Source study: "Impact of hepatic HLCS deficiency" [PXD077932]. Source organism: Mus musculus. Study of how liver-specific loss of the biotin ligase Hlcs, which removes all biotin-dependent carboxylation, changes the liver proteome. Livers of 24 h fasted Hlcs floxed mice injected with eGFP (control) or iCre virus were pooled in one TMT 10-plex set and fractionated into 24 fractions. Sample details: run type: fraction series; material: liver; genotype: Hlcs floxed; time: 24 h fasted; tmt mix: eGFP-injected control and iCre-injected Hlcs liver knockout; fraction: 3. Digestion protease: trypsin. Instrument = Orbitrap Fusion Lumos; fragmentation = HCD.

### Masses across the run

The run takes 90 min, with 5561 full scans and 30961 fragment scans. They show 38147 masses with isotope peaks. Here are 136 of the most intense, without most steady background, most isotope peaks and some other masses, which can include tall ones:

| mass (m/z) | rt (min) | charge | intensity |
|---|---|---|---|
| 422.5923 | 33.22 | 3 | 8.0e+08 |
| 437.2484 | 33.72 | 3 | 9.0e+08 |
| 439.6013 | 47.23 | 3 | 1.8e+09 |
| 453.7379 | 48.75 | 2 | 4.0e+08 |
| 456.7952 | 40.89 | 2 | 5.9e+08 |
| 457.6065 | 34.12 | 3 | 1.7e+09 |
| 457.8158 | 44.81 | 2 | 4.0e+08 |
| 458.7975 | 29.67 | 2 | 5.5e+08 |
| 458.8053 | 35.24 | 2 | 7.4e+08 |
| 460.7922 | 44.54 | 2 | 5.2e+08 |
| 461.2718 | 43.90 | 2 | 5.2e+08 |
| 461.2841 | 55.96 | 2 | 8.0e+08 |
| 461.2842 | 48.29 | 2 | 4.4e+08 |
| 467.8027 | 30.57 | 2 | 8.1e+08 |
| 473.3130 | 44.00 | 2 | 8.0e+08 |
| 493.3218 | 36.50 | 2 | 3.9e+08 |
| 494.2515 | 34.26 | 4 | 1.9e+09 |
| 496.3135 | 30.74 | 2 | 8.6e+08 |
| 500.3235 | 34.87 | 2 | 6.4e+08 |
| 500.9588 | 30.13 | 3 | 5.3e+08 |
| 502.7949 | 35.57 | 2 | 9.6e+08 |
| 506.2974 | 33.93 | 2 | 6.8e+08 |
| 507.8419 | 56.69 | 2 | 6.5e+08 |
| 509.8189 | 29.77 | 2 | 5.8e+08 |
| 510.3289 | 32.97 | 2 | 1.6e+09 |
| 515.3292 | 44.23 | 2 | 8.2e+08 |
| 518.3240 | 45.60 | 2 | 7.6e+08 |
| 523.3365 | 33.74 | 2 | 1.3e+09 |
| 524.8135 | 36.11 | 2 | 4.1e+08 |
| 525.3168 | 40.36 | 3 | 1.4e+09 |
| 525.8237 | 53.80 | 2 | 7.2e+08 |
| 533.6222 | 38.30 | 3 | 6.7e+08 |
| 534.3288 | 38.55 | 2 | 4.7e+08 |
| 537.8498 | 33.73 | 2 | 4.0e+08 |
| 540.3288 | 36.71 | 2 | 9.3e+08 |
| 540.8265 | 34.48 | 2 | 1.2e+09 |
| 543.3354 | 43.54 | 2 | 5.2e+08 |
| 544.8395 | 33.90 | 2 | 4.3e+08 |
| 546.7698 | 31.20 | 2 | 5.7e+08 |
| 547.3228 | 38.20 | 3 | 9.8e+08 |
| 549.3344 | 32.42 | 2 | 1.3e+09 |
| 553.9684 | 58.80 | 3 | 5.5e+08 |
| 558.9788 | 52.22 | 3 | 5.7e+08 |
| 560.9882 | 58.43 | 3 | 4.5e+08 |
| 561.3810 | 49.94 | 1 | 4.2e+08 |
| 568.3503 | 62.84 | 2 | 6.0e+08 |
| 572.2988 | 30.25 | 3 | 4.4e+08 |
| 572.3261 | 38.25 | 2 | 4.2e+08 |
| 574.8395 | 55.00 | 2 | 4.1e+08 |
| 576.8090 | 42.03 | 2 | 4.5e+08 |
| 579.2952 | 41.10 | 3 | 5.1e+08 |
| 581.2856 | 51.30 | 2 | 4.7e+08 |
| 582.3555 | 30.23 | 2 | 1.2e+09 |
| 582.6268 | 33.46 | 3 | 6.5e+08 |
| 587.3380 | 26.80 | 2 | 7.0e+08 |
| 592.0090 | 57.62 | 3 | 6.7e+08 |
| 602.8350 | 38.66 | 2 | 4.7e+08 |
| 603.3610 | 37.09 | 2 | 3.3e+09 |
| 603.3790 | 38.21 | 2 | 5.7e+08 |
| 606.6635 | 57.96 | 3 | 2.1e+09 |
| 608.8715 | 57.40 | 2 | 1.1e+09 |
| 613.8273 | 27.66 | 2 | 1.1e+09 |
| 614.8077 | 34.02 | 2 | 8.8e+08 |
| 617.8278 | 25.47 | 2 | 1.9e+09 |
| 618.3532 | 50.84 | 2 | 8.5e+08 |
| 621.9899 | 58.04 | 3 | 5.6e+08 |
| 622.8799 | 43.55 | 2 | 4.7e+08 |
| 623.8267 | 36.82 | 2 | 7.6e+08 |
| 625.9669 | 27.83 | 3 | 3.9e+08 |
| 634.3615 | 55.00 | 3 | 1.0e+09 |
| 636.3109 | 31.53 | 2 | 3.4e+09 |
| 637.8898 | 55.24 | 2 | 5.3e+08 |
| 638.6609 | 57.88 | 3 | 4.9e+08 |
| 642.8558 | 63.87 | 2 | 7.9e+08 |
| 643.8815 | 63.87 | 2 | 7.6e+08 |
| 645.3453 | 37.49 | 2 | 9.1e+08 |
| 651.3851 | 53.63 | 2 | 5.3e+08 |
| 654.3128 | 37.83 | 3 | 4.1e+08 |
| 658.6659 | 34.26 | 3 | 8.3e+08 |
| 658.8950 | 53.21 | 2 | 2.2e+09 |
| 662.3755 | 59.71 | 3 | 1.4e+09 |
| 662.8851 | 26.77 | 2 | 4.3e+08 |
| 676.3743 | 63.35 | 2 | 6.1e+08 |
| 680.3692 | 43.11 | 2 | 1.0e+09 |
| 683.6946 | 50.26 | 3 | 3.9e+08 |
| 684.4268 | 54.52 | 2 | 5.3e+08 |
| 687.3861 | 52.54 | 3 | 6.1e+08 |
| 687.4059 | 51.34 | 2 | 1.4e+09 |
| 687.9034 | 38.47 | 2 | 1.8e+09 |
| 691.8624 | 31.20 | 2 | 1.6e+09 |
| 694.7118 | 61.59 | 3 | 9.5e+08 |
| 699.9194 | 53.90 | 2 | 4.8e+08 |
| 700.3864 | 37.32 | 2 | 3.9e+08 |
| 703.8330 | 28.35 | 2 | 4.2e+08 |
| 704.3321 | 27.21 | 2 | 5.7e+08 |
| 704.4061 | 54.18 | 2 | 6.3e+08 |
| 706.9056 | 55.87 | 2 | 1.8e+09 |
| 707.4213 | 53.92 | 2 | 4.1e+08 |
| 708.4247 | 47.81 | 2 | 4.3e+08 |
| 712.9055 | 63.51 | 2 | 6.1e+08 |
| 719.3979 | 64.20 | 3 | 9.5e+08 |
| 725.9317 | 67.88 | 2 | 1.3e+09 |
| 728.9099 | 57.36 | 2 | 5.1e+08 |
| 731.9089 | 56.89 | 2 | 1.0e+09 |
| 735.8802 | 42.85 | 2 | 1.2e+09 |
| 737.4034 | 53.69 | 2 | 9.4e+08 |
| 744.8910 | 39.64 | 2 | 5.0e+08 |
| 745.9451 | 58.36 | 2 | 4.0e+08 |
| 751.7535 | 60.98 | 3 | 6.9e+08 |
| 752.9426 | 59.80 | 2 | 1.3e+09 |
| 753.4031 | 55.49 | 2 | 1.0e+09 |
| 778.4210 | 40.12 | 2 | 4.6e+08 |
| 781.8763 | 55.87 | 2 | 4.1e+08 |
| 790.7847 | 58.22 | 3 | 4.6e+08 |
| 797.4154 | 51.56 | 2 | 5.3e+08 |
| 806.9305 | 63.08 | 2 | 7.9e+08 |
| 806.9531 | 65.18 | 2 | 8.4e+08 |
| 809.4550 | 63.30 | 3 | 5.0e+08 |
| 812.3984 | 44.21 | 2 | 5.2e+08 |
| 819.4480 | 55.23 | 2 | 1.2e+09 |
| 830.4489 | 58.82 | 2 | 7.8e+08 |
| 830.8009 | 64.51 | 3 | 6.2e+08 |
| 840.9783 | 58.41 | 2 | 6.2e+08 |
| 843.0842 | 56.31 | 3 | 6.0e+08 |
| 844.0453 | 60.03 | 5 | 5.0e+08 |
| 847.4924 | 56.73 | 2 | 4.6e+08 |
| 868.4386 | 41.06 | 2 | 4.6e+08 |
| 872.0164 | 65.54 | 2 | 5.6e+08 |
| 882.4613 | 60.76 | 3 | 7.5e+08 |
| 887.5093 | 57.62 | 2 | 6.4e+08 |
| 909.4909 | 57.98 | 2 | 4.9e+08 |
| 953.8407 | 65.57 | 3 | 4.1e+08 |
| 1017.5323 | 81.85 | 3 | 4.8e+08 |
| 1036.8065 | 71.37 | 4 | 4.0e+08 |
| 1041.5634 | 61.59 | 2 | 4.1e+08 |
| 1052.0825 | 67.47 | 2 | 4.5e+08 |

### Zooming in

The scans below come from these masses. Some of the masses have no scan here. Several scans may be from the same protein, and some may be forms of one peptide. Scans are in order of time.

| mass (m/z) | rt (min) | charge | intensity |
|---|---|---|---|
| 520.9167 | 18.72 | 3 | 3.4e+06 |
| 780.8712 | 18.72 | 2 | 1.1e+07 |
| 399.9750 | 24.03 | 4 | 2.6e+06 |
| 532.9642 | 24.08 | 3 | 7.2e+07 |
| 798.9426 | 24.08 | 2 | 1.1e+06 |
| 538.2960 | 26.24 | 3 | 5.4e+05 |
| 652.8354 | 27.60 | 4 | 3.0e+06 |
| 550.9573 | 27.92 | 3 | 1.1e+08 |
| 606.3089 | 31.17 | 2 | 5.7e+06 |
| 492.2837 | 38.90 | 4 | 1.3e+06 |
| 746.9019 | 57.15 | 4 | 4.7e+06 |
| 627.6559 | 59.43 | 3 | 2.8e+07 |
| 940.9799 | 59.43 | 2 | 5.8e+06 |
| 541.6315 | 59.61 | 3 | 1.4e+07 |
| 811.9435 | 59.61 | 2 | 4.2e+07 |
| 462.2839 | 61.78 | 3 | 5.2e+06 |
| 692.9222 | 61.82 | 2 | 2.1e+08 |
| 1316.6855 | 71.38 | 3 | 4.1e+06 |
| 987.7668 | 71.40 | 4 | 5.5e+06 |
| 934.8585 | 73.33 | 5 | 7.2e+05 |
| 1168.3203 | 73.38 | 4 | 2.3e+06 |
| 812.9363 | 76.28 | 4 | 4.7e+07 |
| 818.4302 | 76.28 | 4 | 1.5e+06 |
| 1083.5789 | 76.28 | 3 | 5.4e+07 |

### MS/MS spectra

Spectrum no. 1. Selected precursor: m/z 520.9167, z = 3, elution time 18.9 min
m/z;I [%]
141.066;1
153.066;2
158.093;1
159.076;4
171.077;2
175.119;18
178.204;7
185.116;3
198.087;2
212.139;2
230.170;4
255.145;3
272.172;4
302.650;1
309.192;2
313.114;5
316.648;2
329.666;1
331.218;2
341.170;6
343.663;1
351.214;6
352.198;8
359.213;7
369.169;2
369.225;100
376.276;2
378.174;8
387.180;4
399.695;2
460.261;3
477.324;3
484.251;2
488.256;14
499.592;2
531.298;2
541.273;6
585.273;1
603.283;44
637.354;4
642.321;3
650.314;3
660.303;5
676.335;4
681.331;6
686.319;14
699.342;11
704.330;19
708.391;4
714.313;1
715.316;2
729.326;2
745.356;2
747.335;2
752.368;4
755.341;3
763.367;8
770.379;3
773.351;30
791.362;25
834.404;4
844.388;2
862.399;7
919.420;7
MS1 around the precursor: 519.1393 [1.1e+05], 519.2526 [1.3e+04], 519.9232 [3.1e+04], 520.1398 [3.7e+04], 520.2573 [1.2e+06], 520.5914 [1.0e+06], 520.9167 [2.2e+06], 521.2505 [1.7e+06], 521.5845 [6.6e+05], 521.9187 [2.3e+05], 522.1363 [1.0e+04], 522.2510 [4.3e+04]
Candidate: (tmt)-EEDTSAGTGDPPR (confidence 99%)
From: Ubiquitin carboxyl-terminal hydrolase 5 (Usp5, P56399)
Identified fragments:
141.066 int(SA-H2O)
158.093 y1-NH3
159.076 int(SA)
175.119 y1
185.116 y3++
230.170 whole tag
255.145 y2-NH3
272.172 y2
331.218 a1
341.170 y7-H2O++
351.214 y3-H2O
352.198 y3-NH3
359.213 b1
369.225 y3
460.261 a2
484.251 y4
488.256 b2
541.273 y5
585.273 b3-H2O
603.283 b3
642.321 y6
676.335 a4
681.331 y7-H2O
686.319 b4-H2O
699.342 y7
704.330 b4
752.368 y8-H2O
763.367 a5
770.379 y8
773.351 b5-H2O
791.362 b5
834.404 a6
844.388 b6-H2O
862.399 b6
919.420 b7

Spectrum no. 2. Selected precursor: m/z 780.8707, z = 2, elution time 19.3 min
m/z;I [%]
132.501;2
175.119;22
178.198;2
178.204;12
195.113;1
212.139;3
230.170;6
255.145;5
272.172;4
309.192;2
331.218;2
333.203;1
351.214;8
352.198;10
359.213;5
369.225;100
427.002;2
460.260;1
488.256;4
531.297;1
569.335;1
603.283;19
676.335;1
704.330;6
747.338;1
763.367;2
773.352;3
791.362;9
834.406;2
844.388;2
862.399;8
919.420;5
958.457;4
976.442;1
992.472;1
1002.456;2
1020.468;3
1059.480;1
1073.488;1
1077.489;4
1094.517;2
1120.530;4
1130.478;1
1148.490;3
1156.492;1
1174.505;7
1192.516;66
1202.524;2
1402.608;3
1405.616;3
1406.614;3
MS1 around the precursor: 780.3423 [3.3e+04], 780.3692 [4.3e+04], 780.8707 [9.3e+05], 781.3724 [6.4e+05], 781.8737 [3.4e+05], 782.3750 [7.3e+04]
The same neutral mass as scan 1, at another charge and at about the same time. The peaks in common include that scan's b3, b4, b5, b6, b7, y1, y2 and y3.
Candidate: (tmt)-EEDTSAGTGDPPR (confidence 99%)
From: Ubiquitin carboxyl-terminal hydrolase 5 (Usp5, P56399)
Identified fragments:
175.119 y1
195.113 int(PP)
230.170 whole tag
255.145 y2-NH3
272.172 y2
331.218 a1
351.214 y3-H2O
352.198 y3-NH3
359.213 b1
369.225 y3
460.260 a2
488.256 b2
603.283 b3
676.335 a4
704.330 b4
763.367 a5
773.352 b5-H2O
791.362 b5
834.406 a6
844.388 b6-H2O
862.399 b6
919.420 b7
958.457 y10
992.472 a8
1002.456 b8-H2O
1020.468 b8
1059.480 b9-H2O
1073.488 y11
1077.489 b9
1174.505 b10-H2O
1192.516 b10
1202.524 y12

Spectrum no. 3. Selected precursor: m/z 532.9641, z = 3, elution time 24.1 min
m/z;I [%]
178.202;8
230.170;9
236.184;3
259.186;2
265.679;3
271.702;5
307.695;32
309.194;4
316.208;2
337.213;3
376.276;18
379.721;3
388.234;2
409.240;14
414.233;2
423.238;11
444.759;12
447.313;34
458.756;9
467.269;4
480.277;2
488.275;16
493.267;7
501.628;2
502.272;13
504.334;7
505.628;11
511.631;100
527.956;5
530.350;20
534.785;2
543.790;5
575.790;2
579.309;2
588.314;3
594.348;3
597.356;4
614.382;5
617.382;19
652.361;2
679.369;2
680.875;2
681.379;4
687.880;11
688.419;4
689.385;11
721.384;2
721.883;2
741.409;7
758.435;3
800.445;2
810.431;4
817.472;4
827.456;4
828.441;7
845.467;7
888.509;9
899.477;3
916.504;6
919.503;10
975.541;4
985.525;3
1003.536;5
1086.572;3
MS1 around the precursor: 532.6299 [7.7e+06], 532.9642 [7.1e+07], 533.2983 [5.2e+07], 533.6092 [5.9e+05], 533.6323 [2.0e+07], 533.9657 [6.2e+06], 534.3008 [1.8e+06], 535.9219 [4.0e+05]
Candidate: (tmt)-RLDSGSASM(ox)AK(tmt) (confidence 99%)
From: Long-chain specific acyl-CoA dehydrogenase, mitochondrial (Acadl, P51174)
Identified fragments:
230.170 whole tag
307.695 b3++
376.276 y1
379.721 b5++
414.233 b6-H2O++
423.238 b6++
447.313 y2
458.756 b7++
493.267 b8-H2O++
502.272 b8++
511.631 prec-CH4SO+++
530.350 y3-CH4SO
575.790 b9++
594.348 y3
597.356 b3-NH3
614.382 b3
617.382 y4-CH4SO
681.379 y4
688.419 y5-CH4SO
741.409 b5-NH3
758.435 b5
817.472 a6
827.456 b6-H2O
828.441 b6-NH3
845.467 b6
888.509 a7
899.477 b7-NH3
916.504 b7
919.503 y8-CH4SO
975.541 a8
985.525 b8-H2O
1003.536 b8
1086.572 b9-CH4SO

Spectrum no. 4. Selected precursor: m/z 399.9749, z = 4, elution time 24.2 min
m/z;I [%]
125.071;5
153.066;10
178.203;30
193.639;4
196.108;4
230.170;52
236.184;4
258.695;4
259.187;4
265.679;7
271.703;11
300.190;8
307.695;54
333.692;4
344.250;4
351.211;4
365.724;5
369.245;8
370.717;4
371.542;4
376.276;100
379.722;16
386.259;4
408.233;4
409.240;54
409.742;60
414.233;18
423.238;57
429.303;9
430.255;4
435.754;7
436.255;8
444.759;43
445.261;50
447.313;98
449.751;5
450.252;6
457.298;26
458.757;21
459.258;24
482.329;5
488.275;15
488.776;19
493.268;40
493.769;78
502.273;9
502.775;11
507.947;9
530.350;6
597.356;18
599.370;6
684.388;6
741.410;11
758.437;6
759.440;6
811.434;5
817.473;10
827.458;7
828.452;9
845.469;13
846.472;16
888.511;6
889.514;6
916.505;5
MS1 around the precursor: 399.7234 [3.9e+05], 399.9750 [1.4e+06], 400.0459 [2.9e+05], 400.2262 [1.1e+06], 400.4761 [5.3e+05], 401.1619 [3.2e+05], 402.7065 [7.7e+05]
The same neutral mass as scan 3, in a different charge state and at about the same time. Recurring here: that scan's b5++, b6, b6++, b7, b7++, b8++, y1 and y2.
Candidate: (tmt)-RLDSGSASM(ox)AK(tmt) (confidence 99%)
From: Long-chain specific acyl-CoA dehydrogenase, mitochondrial (Acadl, P51174)
Identified fragments:
193.639 b1++
230.170 whole tag
307.695 b3++
351.211 b4++
370.717 b5-H2O++
376.276 y1
379.722 b5++
414.233 b6-H2O++
423.238 b6++
429.303 y2-H2O
447.313 y2
449.751 b7-H2O++
458.757 b7++
459.258 b7++ M+1
482.329 b2-NH3
493.268 b8-H2O++
502.273 b8++
502.775 b8++ M+1
530.350 y3-CH4SO
597.356 b3-NH3
684.388 b4-NH3
741.410 b5-NH3
758.437 b5
817.473 a6
827.458 b6-H2O
845.469 b6
888.511 a7
889.514 a7 M+1
916.505 b7

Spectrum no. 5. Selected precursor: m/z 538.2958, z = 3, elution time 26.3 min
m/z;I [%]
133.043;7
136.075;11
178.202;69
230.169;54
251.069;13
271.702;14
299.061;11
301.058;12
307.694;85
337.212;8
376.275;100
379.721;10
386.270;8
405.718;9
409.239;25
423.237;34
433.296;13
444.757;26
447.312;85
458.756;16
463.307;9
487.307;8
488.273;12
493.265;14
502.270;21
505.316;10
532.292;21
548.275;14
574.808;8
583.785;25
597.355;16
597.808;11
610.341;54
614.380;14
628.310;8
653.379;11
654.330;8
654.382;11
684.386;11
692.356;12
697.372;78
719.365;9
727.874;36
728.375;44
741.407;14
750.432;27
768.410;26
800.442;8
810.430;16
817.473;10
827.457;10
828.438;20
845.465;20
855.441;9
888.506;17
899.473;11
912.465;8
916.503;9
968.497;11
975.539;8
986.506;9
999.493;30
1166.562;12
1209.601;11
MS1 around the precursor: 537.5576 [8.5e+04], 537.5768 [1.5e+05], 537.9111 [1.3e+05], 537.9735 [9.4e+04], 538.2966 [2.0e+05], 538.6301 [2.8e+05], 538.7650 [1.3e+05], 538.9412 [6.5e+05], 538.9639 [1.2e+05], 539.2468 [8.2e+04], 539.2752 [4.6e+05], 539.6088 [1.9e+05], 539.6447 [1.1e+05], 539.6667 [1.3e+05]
Relative to scan 4, the neutral mass is about 16.00 Da heavier. The peaks in common include that scan's b5++, b6, b6++, b7, b7++, b8++, y1 and y2.
Candidate: (tmt)-RLDSGSASM(diox)AK(tmt) (confidence 90%)
From: Long-chain specific acyl-CoA dehydrogenase, mitochondrial (Acadl, P51174)
Identified fragments:
230.169 whole tag
251.069 int(SM(diox))
307.694 b3++
376.275 y1
379.721 b5++
386.270 b1
423.237 b6++
447.312 y2
458.756 b7++
493.265 b8-H2O++
502.270 b8++
532.292 prec-H2O+++
583.785 b9++
597.355 b3-NH3
610.341 y3
614.380 b3
684.386 b4-NH3
697.372 y4
741.407 b5-NH3
768.410 y5
817.473 a6
827.457 b6-H2O
828.438 b6-NH3
845.465 b6
855.441 y6
888.506 a7
899.473 b7-NH3
912.465 y7
916.503 b7
986.506 b8-NH3
999.493 y8
1166.562 b9
1209.601 y10-H2O

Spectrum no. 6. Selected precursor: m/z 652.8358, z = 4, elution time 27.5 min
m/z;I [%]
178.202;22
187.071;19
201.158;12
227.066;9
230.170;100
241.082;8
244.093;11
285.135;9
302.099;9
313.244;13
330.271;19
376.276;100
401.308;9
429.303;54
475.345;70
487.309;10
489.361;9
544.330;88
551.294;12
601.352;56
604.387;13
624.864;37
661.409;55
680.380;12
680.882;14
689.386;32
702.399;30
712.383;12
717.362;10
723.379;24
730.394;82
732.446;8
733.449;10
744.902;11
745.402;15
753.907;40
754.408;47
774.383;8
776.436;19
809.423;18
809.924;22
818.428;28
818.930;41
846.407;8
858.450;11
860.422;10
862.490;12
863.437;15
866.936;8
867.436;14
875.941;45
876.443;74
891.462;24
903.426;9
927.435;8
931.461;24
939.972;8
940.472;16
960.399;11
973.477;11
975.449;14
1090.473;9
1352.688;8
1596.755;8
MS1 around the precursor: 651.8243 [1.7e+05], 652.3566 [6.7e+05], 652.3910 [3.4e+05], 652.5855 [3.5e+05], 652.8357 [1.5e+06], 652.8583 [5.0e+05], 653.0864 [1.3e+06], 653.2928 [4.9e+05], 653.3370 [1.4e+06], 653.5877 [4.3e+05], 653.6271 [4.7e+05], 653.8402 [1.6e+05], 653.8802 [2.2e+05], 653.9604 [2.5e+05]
Candidate: K(tmt)ADGEQDEEEK(tmt)DDGEVK(tmt) (confidence 99%)
From: Cell division cycle and apoptosis regulator protein 1 (Ccar1, Q8CH18)
Identified fragments:
187.071 int(AD)
230.170 whole tag
244.093 int(QD)
302.099 int(DGE)
330.271 a1
376.276 y1
401.308 a2
429.303 b2
475.345 y2
487.309 int(EK(tmt))
544.330 b3
601.352 b4
604.387 y3
624.864 y7++
661.409 y4
680.380 y8-H2O++
680.882 y8-H2O++ M+1
689.386 y8++
702.399 a5
712.383 b5-H2O
717.362 int(EK(tmt)DD)
730.394 b5
744.902 y9-H2O++
745.402 y9-H2O++ M+1
753.907 y9++
754.408 y9++ M+1
776.436 y5
809.423 y10-H2O++
809.924 y10-H2O++ M+1
818.428 y10++
818.930 y10++ M+1
858.450 b6
866.936 y11-H2O++
867.436 y11-NH3++
875.941 y11++
876.443 y11++ M+1
891.462 y6
931.461 y12-NH3++
939.972 y12++
940.472 y12++ M+1
973.477 b7

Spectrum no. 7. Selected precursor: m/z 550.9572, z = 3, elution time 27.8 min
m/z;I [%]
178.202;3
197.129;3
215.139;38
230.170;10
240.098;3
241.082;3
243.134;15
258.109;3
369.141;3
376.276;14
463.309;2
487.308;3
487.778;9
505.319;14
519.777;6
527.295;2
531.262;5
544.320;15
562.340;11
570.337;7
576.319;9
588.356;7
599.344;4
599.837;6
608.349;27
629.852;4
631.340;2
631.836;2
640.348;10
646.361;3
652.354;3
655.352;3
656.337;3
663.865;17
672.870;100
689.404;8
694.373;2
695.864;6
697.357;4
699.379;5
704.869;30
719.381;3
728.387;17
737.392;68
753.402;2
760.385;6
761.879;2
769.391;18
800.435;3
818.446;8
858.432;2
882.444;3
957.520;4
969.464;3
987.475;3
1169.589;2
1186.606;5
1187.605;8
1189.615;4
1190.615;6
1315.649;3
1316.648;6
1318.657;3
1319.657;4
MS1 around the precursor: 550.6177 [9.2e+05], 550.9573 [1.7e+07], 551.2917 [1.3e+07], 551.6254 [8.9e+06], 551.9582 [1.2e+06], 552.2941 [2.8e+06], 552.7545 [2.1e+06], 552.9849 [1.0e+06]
Candidate: LEEQLRETM(ox)EK(tmt) (confidence 99%)
From: GrpE protein homolog 1, mitochondrial (Grpel1, Q99LP6)
Identified fragments:
215.139 a2
230.170 whole tag
243.134 b2
376.276 y1
487.308 y2-H2O
487.778 y6-CH4SO++
505.319 y2
519.777 y6++
527.295 int(EQLR)
544.320 y7-CH4SO++
576.319 y7++
588.356 y3-CH4SO
608.349 y8-CH4SO++
631.340 y8-H2O++
631.836 y8-NH3++
640.348 y8++
652.354 y3
672.870 y9-CH4SO++
689.404 y4-CH4SO
695.864 y9-H2O++
704.869 y9++
737.392 y10-CH4SO++
753.402 y4
760.385 y10-H2O++
769.391 y10++
818.446 y5-CH4SO
882.444 y5

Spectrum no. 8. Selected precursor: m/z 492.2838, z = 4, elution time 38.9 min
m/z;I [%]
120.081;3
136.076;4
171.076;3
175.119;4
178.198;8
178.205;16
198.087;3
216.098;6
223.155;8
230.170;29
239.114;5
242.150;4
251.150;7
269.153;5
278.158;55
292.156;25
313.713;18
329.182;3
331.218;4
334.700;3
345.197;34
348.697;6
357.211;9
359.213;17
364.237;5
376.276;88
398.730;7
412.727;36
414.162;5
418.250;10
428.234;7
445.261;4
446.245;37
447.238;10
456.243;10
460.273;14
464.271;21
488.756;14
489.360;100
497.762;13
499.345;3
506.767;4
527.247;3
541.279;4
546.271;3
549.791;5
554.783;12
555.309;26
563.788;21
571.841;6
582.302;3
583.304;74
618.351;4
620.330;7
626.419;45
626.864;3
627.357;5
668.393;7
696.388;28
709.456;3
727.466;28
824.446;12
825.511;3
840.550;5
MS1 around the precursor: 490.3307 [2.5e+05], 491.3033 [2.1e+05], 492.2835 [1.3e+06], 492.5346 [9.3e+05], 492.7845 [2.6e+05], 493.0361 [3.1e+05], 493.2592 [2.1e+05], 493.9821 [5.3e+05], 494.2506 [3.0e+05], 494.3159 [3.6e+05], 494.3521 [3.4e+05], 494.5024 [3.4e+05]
Candidate: (tmt)-ESHLQSTNLTHLK(tmt) (confidence 99%)
From: UPF0415 protein C7orf25 homolog (Q91WD4)
Identified fragments:
198.087 int(QS-H2O)
216.098 int(QS)
223.155 int(HL-CO)
230.170 whole tag
239.114 int(TH)
242.150 int(LQ)
251.150 int(HL)
292.156 b3++
313.713 y3++
329.182 int(LQS)
331.218 a1
348.697 b4++
359.213 b1
364.237 y4++
376.276 y1
412.727 b5++
418.250 a2
428.234 b2-H2O
446.245 b2
447.238 b6-H2O++
456.243 b6++
489.360 y2
497.762 b7-H2O++
506.767 b7++
554.783 b8-H2O++
555.309 a3
563.788 b8++
571.841 y8++
583.304 b3
620.330 b9++
626.419 y3
626.864 y9-H2O++
627.357 y9-NH3++
668.393 a4
696.388 b4
709.456 y4-H2O
727.466 y4
824.446 b5
840.550 y5

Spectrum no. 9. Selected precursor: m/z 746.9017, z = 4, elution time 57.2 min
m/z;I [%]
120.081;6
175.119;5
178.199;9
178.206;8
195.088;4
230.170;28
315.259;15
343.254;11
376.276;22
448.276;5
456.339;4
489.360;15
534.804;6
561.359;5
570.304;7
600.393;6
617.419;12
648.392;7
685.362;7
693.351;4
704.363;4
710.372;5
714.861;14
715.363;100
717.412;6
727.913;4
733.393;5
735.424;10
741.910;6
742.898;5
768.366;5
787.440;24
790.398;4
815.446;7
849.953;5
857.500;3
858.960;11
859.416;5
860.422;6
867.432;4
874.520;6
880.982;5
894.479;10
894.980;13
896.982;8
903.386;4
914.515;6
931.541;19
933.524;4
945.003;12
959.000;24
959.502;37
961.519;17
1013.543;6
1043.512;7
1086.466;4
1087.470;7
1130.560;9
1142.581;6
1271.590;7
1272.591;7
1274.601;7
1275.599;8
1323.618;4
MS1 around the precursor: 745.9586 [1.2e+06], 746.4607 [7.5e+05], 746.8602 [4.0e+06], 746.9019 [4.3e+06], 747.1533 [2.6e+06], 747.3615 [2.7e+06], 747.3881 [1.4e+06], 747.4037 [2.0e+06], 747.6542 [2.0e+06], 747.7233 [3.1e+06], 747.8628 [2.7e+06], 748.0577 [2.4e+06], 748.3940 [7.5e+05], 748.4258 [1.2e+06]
Candidate: (tmt)-LLESDSRPQNLFSAEHGQEQLK(tmt) (confidence 99%)
From: Ubiquitin-like modifier-activating enzyme 7 (Uba7, Q9DBK7)
Identified fragments:
120.081 immonium F
230.170 whole tag
315.259 a1
343.254 b1
376.276 y1
456.339 b2
489.360 y2
534.804 y7++
600.393 y3-NH3
617.419 y3
685.362 b10++
704.363 b17+++
733.393 y17+++
741.910 b11++
787.440 b5
815.446 b12++
849.953 b13-H2O++
857.500 y5-NH3
858.960 b13++
874.520 y5
894.479 b14++
894.980 b14++ M+1
914.515 y6-NH3
931.541 y6
959.000 b15++
959.502 b15++ M+1
1013.543 b7-NH3

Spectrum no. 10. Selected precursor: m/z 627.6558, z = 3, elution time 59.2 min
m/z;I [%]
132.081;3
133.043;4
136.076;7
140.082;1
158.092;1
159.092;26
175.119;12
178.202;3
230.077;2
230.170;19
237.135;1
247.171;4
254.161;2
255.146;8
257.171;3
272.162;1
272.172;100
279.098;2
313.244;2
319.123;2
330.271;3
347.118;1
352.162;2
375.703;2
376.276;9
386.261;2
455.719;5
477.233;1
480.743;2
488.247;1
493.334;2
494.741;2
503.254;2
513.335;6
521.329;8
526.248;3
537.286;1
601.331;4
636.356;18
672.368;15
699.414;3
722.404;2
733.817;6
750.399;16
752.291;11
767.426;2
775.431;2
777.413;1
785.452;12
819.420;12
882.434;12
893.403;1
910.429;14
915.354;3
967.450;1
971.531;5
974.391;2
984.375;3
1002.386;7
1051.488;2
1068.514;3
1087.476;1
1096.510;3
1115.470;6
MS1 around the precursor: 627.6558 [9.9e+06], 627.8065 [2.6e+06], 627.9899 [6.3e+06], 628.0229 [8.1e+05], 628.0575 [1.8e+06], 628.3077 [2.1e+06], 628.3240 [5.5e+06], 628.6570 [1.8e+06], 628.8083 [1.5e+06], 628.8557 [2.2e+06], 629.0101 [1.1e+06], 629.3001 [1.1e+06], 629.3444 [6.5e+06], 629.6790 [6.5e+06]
Candidate: K(tmt)YDNC(cam)WLALTDPR (confidence 90%); else (tmt)-KYDNC(cam)WLALTDPR (confidence 5%)
Too few site-determining ions to place the modification firmly.
From: Phosphoenolpyruvate carboxykinase, cytosolic [GTP] (Pck1, Q9Z2V4)
Identified fragments (best match):
133.043 immonium C(cam)
136.076 immonium Y
158.092 y1-NH3
159.092 immonium W
175.119 y1
230.077 int(DN)
230.170 whole tag
254.161 y2-H2O
255.146 y2-NH3
272.172 y2
279.098 int(YD)
319.123 int(C(cam)W-CO)
330.271 a1
347.118 int(C(cam)W)
375.703 b4++
455.719 b5++
488.247 y4
493.334 a2
521.329 b2
601.331 y5
636.356 b3
672.368 y6
722.404 a4
750.399 b4
785.452 y7
882.434 a5
893.403 b5-NH3
910.429 b5
971.531 y8
1068.514 a6
1096.510 b6

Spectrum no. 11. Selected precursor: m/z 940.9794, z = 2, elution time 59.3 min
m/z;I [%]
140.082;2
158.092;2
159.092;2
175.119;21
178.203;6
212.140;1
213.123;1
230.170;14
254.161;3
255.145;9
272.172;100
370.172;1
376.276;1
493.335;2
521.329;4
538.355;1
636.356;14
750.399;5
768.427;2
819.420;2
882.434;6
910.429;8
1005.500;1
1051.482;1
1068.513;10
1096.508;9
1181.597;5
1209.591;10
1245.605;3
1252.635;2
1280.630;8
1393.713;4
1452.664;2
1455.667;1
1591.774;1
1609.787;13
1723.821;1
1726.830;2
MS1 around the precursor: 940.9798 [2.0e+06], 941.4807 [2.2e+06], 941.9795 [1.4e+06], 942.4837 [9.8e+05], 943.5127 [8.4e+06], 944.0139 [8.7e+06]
The same neutral mass as scan 10, at another charge and at about the same time. A modification may sit on another residue here, which would move the fragments between the two sites. The peaks in common include scan 10's b2, b3, b4, b5, b6, y1 and y2.
Candidate: (tmt)-KYDNC(cam)WLALTDPR (confidence 75%); else K(tmt)YDNC(cam)WLALTDPR (confidence 20%)
Too few site-determining ions to place the modification firmly.
From: Phosphoenolpyruvate carboxykinase, cytosolic [GTP] (Pck1, Q9Z2V4)
Identified fragments (best match):
158.092 y1-NH3
159.092 immonium W
175.119 y1
230.170 whole tag
254.161 y2-H2O
255.145 y2-NH3
272.172 y2
370.172 y3-NH3
493.335 a2
521.329 b2
636.356 b3
750.399 b4
768.427 y7-NH3
882.434 a5
910.429 b5
1068.513 a6
1096.508 b6
1181.597 a7
1209.591 b7
1245.605 y10
1252.635 a8
1280.630 b8
1393.713 b9
1591.774 b11-H2O
1609.787 b11

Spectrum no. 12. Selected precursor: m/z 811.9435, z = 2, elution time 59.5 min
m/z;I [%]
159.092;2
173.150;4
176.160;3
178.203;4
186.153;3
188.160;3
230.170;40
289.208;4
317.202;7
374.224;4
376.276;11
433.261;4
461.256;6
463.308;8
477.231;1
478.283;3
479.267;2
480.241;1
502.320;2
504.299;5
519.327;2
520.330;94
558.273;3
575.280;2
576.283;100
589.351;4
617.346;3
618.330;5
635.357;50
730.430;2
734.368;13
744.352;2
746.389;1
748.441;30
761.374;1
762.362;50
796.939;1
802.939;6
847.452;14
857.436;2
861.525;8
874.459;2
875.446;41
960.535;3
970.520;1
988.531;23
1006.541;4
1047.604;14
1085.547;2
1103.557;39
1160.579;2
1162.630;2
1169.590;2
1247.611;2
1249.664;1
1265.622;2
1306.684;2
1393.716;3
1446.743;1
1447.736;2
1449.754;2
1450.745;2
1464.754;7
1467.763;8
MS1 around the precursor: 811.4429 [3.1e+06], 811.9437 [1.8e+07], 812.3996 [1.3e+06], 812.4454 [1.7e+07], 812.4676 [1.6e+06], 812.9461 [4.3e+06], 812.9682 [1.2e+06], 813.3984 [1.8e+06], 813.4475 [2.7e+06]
Candidate: (tmt)-SGSDWILN(deam)GSK(tmt) (confidence 99%)
From: Long-chain specific acyl-CoA dehydrogenase, mitochondrial (Acadl, P51174)
Identified fragments:
159.092 immonium W
230.170 whole tag
289.208 a1
317.202 b1
374.224 b2
376.276 y1
433.261 a3
461.256 b3
463.308 y2
502.320 y3-H2O
520.330 y3
558.273 b4-H2O
576.283 b4
617.346 y4-H2O
618.330 y4-NH3
635.357 y4
730.430 y5-H2O
734.368 a5
744.352 b5-H2O
748.441 y5
762.362 b5
802.939 prec-H2O++
847.452 a6
857.436 b6-H2O
861.525 y6
875.446 b6
960.535 a7
970.520 b7-H2O
988.531 b7
1047.604 y7
1085.547 b8-H2O
1103.557 b8
1160.579 b9
1162.630 y8
1247.611 b10
1249.664 y9
1306.684 y10

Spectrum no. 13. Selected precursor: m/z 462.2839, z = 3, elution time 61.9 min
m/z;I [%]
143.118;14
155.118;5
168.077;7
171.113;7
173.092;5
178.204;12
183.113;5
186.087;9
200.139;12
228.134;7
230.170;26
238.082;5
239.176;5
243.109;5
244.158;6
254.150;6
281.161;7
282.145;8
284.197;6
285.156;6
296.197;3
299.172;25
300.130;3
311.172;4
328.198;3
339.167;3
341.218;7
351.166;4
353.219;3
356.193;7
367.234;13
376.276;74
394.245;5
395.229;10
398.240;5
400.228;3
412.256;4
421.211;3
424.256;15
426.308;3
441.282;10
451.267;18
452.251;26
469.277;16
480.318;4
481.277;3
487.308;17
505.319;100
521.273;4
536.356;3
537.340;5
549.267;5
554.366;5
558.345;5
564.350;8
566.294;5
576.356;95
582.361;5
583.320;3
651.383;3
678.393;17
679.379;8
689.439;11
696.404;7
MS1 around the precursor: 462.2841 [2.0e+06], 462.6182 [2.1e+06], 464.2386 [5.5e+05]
Candidate: QGLLGINIAEK(tmt) (confidence 99%)
From: Long-chain specific acyl-CoA dehydrogenase, mitochondrial (Acadl, P51174)
Identified fragments:
143.118 int(GL-CO)
168.077 b2-H2O
171.113 int(GL)
186.087 b2
200.139 int(IN-CO)
228.134 int(IN)
230.170 whole tag
244.158 y2-H2O++
281.161 b3-H2O
282.145 b3-NH3
284.197 int(GLL)
285.156 int(GIN)
299.172 b3
341.218 int(INI)
376.276 y1
394.245 b4-H2O
395.229 b4-NH3
398.240 int(LGIN)
412.256 b4
441.282 a5
451.267 b5-H2O
452.251 b5-NH3
469.277 b5
487.308 y2-H2O
505.319 y2
554.366 a6
558.345 y3-H2O
564.350 b6-H2O
576.356 y3
582.361 b6
678.393 b7-H2O
679.379 b7-NH3
689.439 y4
696.404 b7

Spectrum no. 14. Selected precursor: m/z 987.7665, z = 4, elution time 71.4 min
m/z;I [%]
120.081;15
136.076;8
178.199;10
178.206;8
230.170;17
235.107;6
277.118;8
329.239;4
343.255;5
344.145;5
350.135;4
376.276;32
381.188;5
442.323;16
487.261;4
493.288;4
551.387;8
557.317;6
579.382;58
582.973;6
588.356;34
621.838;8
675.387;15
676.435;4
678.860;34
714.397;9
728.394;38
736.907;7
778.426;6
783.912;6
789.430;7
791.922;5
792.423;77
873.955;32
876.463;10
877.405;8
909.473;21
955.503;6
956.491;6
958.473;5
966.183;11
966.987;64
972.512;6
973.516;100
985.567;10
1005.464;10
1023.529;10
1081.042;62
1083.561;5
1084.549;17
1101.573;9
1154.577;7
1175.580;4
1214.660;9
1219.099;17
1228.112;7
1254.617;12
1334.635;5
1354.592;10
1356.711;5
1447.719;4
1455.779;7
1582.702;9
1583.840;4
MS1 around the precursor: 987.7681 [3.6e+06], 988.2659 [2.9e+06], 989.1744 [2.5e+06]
Candidate: (tmt)-VLHPPPDQENVQYADLDFEAILLQPSNSPDK(tmt) (confidence 99%)
From: Acylamino-acid-releasing enzyme (Apeh, Q8R146)
Identified fragments:
120.081 immonium F
136.076 immonium Y
230.170 whole tag
235.107 int(YA)
277.118 int(FE)
329.239 b1
344.145 int(DLD)
350.135 int(YAD)
376.276 y1
442.323 b2
487.261 y7++
493.288 b7++
551.387 a3
557.317 b8++
579.382 b3
588.356 y3
621.838 b9++
675.387 y4
676.435 b4
678.860 b10++
728.394 b11++
783.912 b12-NH3++
789.430 y5
792.423 b12++
873.955 b13++
876.463 y6
909.473 b14++
955.503 y7-H2O
956.491 y7-NH3
958.473 b15-NH3++
966.987 b15++
973.516 y7
985.567 b7
1023.529 b16++
1081.042 b17++
1083.561 y8-H2O
1084.549 y8-NH3
1101.573 y8
1154.577 b18++
1214.660 y9
1219.099 b19++
1254.617 b20++
1356.711 b10
1455.779 b11
1583.840 b12

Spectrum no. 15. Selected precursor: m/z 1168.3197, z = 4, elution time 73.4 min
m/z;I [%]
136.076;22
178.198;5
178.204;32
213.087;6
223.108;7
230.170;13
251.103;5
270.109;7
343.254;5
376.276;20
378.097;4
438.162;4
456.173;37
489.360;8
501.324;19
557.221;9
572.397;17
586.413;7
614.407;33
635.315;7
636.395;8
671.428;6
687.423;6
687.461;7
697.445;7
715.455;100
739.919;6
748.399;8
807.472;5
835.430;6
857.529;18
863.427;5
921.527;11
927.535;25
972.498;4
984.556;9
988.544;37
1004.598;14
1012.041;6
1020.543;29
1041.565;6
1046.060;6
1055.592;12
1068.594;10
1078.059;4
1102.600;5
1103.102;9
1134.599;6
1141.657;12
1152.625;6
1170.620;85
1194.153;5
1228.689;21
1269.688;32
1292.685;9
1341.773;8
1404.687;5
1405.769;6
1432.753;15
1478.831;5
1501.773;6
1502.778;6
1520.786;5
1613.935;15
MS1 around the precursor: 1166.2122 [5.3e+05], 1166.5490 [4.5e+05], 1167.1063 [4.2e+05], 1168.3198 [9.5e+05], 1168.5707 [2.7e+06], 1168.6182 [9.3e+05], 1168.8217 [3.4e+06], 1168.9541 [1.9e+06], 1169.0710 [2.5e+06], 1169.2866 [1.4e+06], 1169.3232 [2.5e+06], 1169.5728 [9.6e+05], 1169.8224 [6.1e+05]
Candidate: (tmt)-LGTITPDGADVYSYDEDDM(ox)VLDPSLAEHLSHFGIDM(ox)LK(tmt) (confidence 99%)
From: Ubiquitin carboxyl-terminal hydrolase 5 (Usp5, P56399)
Identified fragments:
136.076 immonium Y
213.087 int(PD)
223.108 int(YS-CO)
230.170 whole tag
251.103 int(YS)
270.109 int(PDG)
343.254 b1
376.276 y1
378.097 int(DDM(ox))
456.173 int(PDGAD)
489.360 y2
501.324 b3
572.397 y3-CH4SO
586.413 a4
614.407 b4
635.315 int(PSLAEH)
636.395 y3
687.423 y4-CH4SO
687.461 a5
697.445 b5-H2O
715.455 b5
857.529 y6-CH4SO
921.527 y6
927.535 b7
984.556 b8
988.544 y16-CH4SO++
1004.598 y7-CH4SO
1020.543 y16++
1046.060 y17-CH4SO++
1055.592 b9
1068.594 y7
1078.059 y17++
1102.600 y18-CH4SO++
1103.102 y18-CH4SO++ M+1
1134.599 y18++
1141.657 y8-CH4SO
1170.620 b10
1228.689 y9-CH4SO
1269.688 b11
1292.685 y9
1341.773 y10-CH4SO
1405.769 y10
1432.753 b12
1478.831 y11-CH4SO
1501.773 b13-H2O
1502.778 b13-H2O M+1

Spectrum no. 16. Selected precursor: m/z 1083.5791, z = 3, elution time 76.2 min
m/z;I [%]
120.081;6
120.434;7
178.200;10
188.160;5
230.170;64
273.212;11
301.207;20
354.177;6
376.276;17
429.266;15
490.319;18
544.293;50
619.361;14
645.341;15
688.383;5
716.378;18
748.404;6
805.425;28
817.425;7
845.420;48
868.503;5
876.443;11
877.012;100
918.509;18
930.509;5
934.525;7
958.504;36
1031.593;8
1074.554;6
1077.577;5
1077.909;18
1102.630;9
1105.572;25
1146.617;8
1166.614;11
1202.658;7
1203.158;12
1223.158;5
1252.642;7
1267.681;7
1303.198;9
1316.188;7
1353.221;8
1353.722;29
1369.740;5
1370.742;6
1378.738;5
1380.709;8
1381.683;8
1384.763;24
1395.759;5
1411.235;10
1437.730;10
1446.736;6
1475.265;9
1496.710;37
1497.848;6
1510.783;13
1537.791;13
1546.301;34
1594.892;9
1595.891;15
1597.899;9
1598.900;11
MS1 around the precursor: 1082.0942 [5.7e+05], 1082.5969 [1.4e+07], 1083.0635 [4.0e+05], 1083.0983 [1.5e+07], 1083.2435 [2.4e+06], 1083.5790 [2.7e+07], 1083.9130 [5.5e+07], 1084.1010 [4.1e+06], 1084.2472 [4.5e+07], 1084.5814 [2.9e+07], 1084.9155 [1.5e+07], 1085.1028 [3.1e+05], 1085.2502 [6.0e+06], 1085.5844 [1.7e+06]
Candidate: (tmt)-AQDTAELFFEDVRLPANALLGEENK(tmt) (confidence 99%)
From: Long-chain specific acyl-CoA dehydrogenase, mitochondrial (Acadl, P51174)
Identified fragments:
120.081 immonium F
230.170 whole tag
273.212 a1
301.207 b1
354.177 int(PANA)
376.276 y1
429.266 b2
490.319 y2
544.293 b3
619.361 y3
645.341 b4
688.383 a5
716.378 b5
748.404 y4
805.425 y5
817.425 a6
845.420 b6
868.503 y14-NH3++
876.443 b13++
877.012 y14++
918.509 y6
930.509 a7
934.525 y15++
958.504 b7
1031.593 y7
1077.577 prec-H2O+++
1077.909 prec-NH3+++
1102.630 y8
1105.572 b8
1202.658 y19++
1203.158 y19++ M+1
1252.642 b9
1353.221 y22++
1381.683 b10
1384.763 y11
1496.710 b11
1497.848 y12

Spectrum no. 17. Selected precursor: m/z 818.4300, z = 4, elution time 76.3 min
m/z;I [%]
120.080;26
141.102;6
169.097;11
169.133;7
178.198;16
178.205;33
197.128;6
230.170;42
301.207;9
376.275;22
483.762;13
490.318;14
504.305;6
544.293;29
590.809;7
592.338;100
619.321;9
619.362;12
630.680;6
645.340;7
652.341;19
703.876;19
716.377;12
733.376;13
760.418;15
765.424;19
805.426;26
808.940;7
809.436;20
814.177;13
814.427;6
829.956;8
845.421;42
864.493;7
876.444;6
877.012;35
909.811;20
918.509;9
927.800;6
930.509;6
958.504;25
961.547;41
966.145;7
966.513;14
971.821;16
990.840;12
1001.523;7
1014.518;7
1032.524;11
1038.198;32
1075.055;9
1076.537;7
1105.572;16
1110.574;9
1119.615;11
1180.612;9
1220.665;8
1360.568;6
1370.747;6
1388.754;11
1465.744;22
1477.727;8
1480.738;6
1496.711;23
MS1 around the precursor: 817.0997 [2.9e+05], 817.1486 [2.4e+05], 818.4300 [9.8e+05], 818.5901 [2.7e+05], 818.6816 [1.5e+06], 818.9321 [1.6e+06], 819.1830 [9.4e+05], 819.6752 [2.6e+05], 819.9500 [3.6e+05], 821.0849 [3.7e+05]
Candidate: not identified

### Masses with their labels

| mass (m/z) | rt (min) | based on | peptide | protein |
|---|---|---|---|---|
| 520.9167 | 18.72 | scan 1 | (tmt)-EEDTSAGTGDPPR | Usp5 |
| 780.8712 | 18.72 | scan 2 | (tmt)-EEDTSAGTGDPPR | Usp5 |
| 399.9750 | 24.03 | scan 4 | (tmt)-RLDSGSASM(ox)AK(tmt) | Acadl |
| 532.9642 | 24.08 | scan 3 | (tmt)-RLDSGSASM(ox)AK(tmt) | Acadl |
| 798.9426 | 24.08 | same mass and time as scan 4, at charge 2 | (tmt)-RLDSGSASM(ox)AK(tmt) | Acadl |
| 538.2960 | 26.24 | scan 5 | (tmt)-RLDSGSASM(diox)AK(tmt) | Acadl |
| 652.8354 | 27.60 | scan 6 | K(tmt)ADGEQDEEEK(tmt)DDGEVK(tmt) | Ccar1 |
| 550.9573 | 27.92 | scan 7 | LEEQLRETM(ox)EK(tmt) | Grpel1 |
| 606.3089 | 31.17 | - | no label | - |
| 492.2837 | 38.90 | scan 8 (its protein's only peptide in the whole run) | (tmt)-ESHLQSTNLTHLK(tmt) | UPF0415 protein C7orf25 homolog (Q91WD4) (rests on one peptide) |
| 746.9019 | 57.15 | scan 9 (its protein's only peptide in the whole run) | (tmt)-LLESDSRPQNLFSAEHGQEQLK(tmt) | Uba7 (rests on one peptide) |
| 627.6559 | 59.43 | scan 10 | K(tmt)YDNC(cam)WLALTDPR (site uncertain) | Pck1 |
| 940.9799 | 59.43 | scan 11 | (tmt)-KYDNC(cam)WLALTDPR (site uncertain) | Pck1 |
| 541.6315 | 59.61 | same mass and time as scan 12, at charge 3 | (tmt)-SGSDWILN(deam)GSK(tmt) | Acadl |
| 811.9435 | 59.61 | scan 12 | (tmt)-SGSDWILN(deam)GSK(tmt) | Acadl |
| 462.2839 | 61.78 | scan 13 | QGLLGINIAEK(tmt) | Acadl |
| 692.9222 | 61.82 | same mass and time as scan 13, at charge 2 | QGLLGINIAEK(tmt) | Acadl |
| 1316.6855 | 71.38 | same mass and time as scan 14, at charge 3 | (tmt)-VLHPPPDQENVQYADLDFEAILLQPSNSPDK(tmt) | Apeh |
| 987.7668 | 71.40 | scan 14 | (tmt)-VLHPPPDQENVQYADLDFEAILLQPSNSPDK(tmt) | Apeh |
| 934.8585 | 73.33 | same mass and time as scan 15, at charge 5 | (tmt)-LGTITPDGADVYSYDEDDM(ox)VLDPSLAEHLSHFGIDM(ox)LK(tmt) | Usp5 |
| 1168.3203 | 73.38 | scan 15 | (tmt)-LGTITPDGADVYSYDEDDM(ox)VLDPSLAEHLSHFGIDM(ox)LK(tmt) | Usp5 |
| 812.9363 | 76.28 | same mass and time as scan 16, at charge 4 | (tmt)-AQDTAELFFEDVRLPANALLGEENK(tmt) | Acadl |
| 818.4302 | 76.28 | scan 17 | no label | - |
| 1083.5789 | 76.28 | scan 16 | (tmt)-AQDTAELFFEDVRLPANALLGEENK(tmt) | Acadl |

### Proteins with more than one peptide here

- Scans 1, 2 and 15: 2 peptides of Ubiquitin carboxyl-terminal hydrolase 5 (Usp5, P56399). These scans cover residues 81-93 and 248-285 of its 858 residues.
- Scans 3, 4, 5, 12, 13 and 16: 4 peptides of Long-chain specific acyl-CoA dehydrogenase, mitochondrial (Acadl, P51174). These scans cover residues 96-106, 191-201, 255-279 and 359-369 of its 430 residues.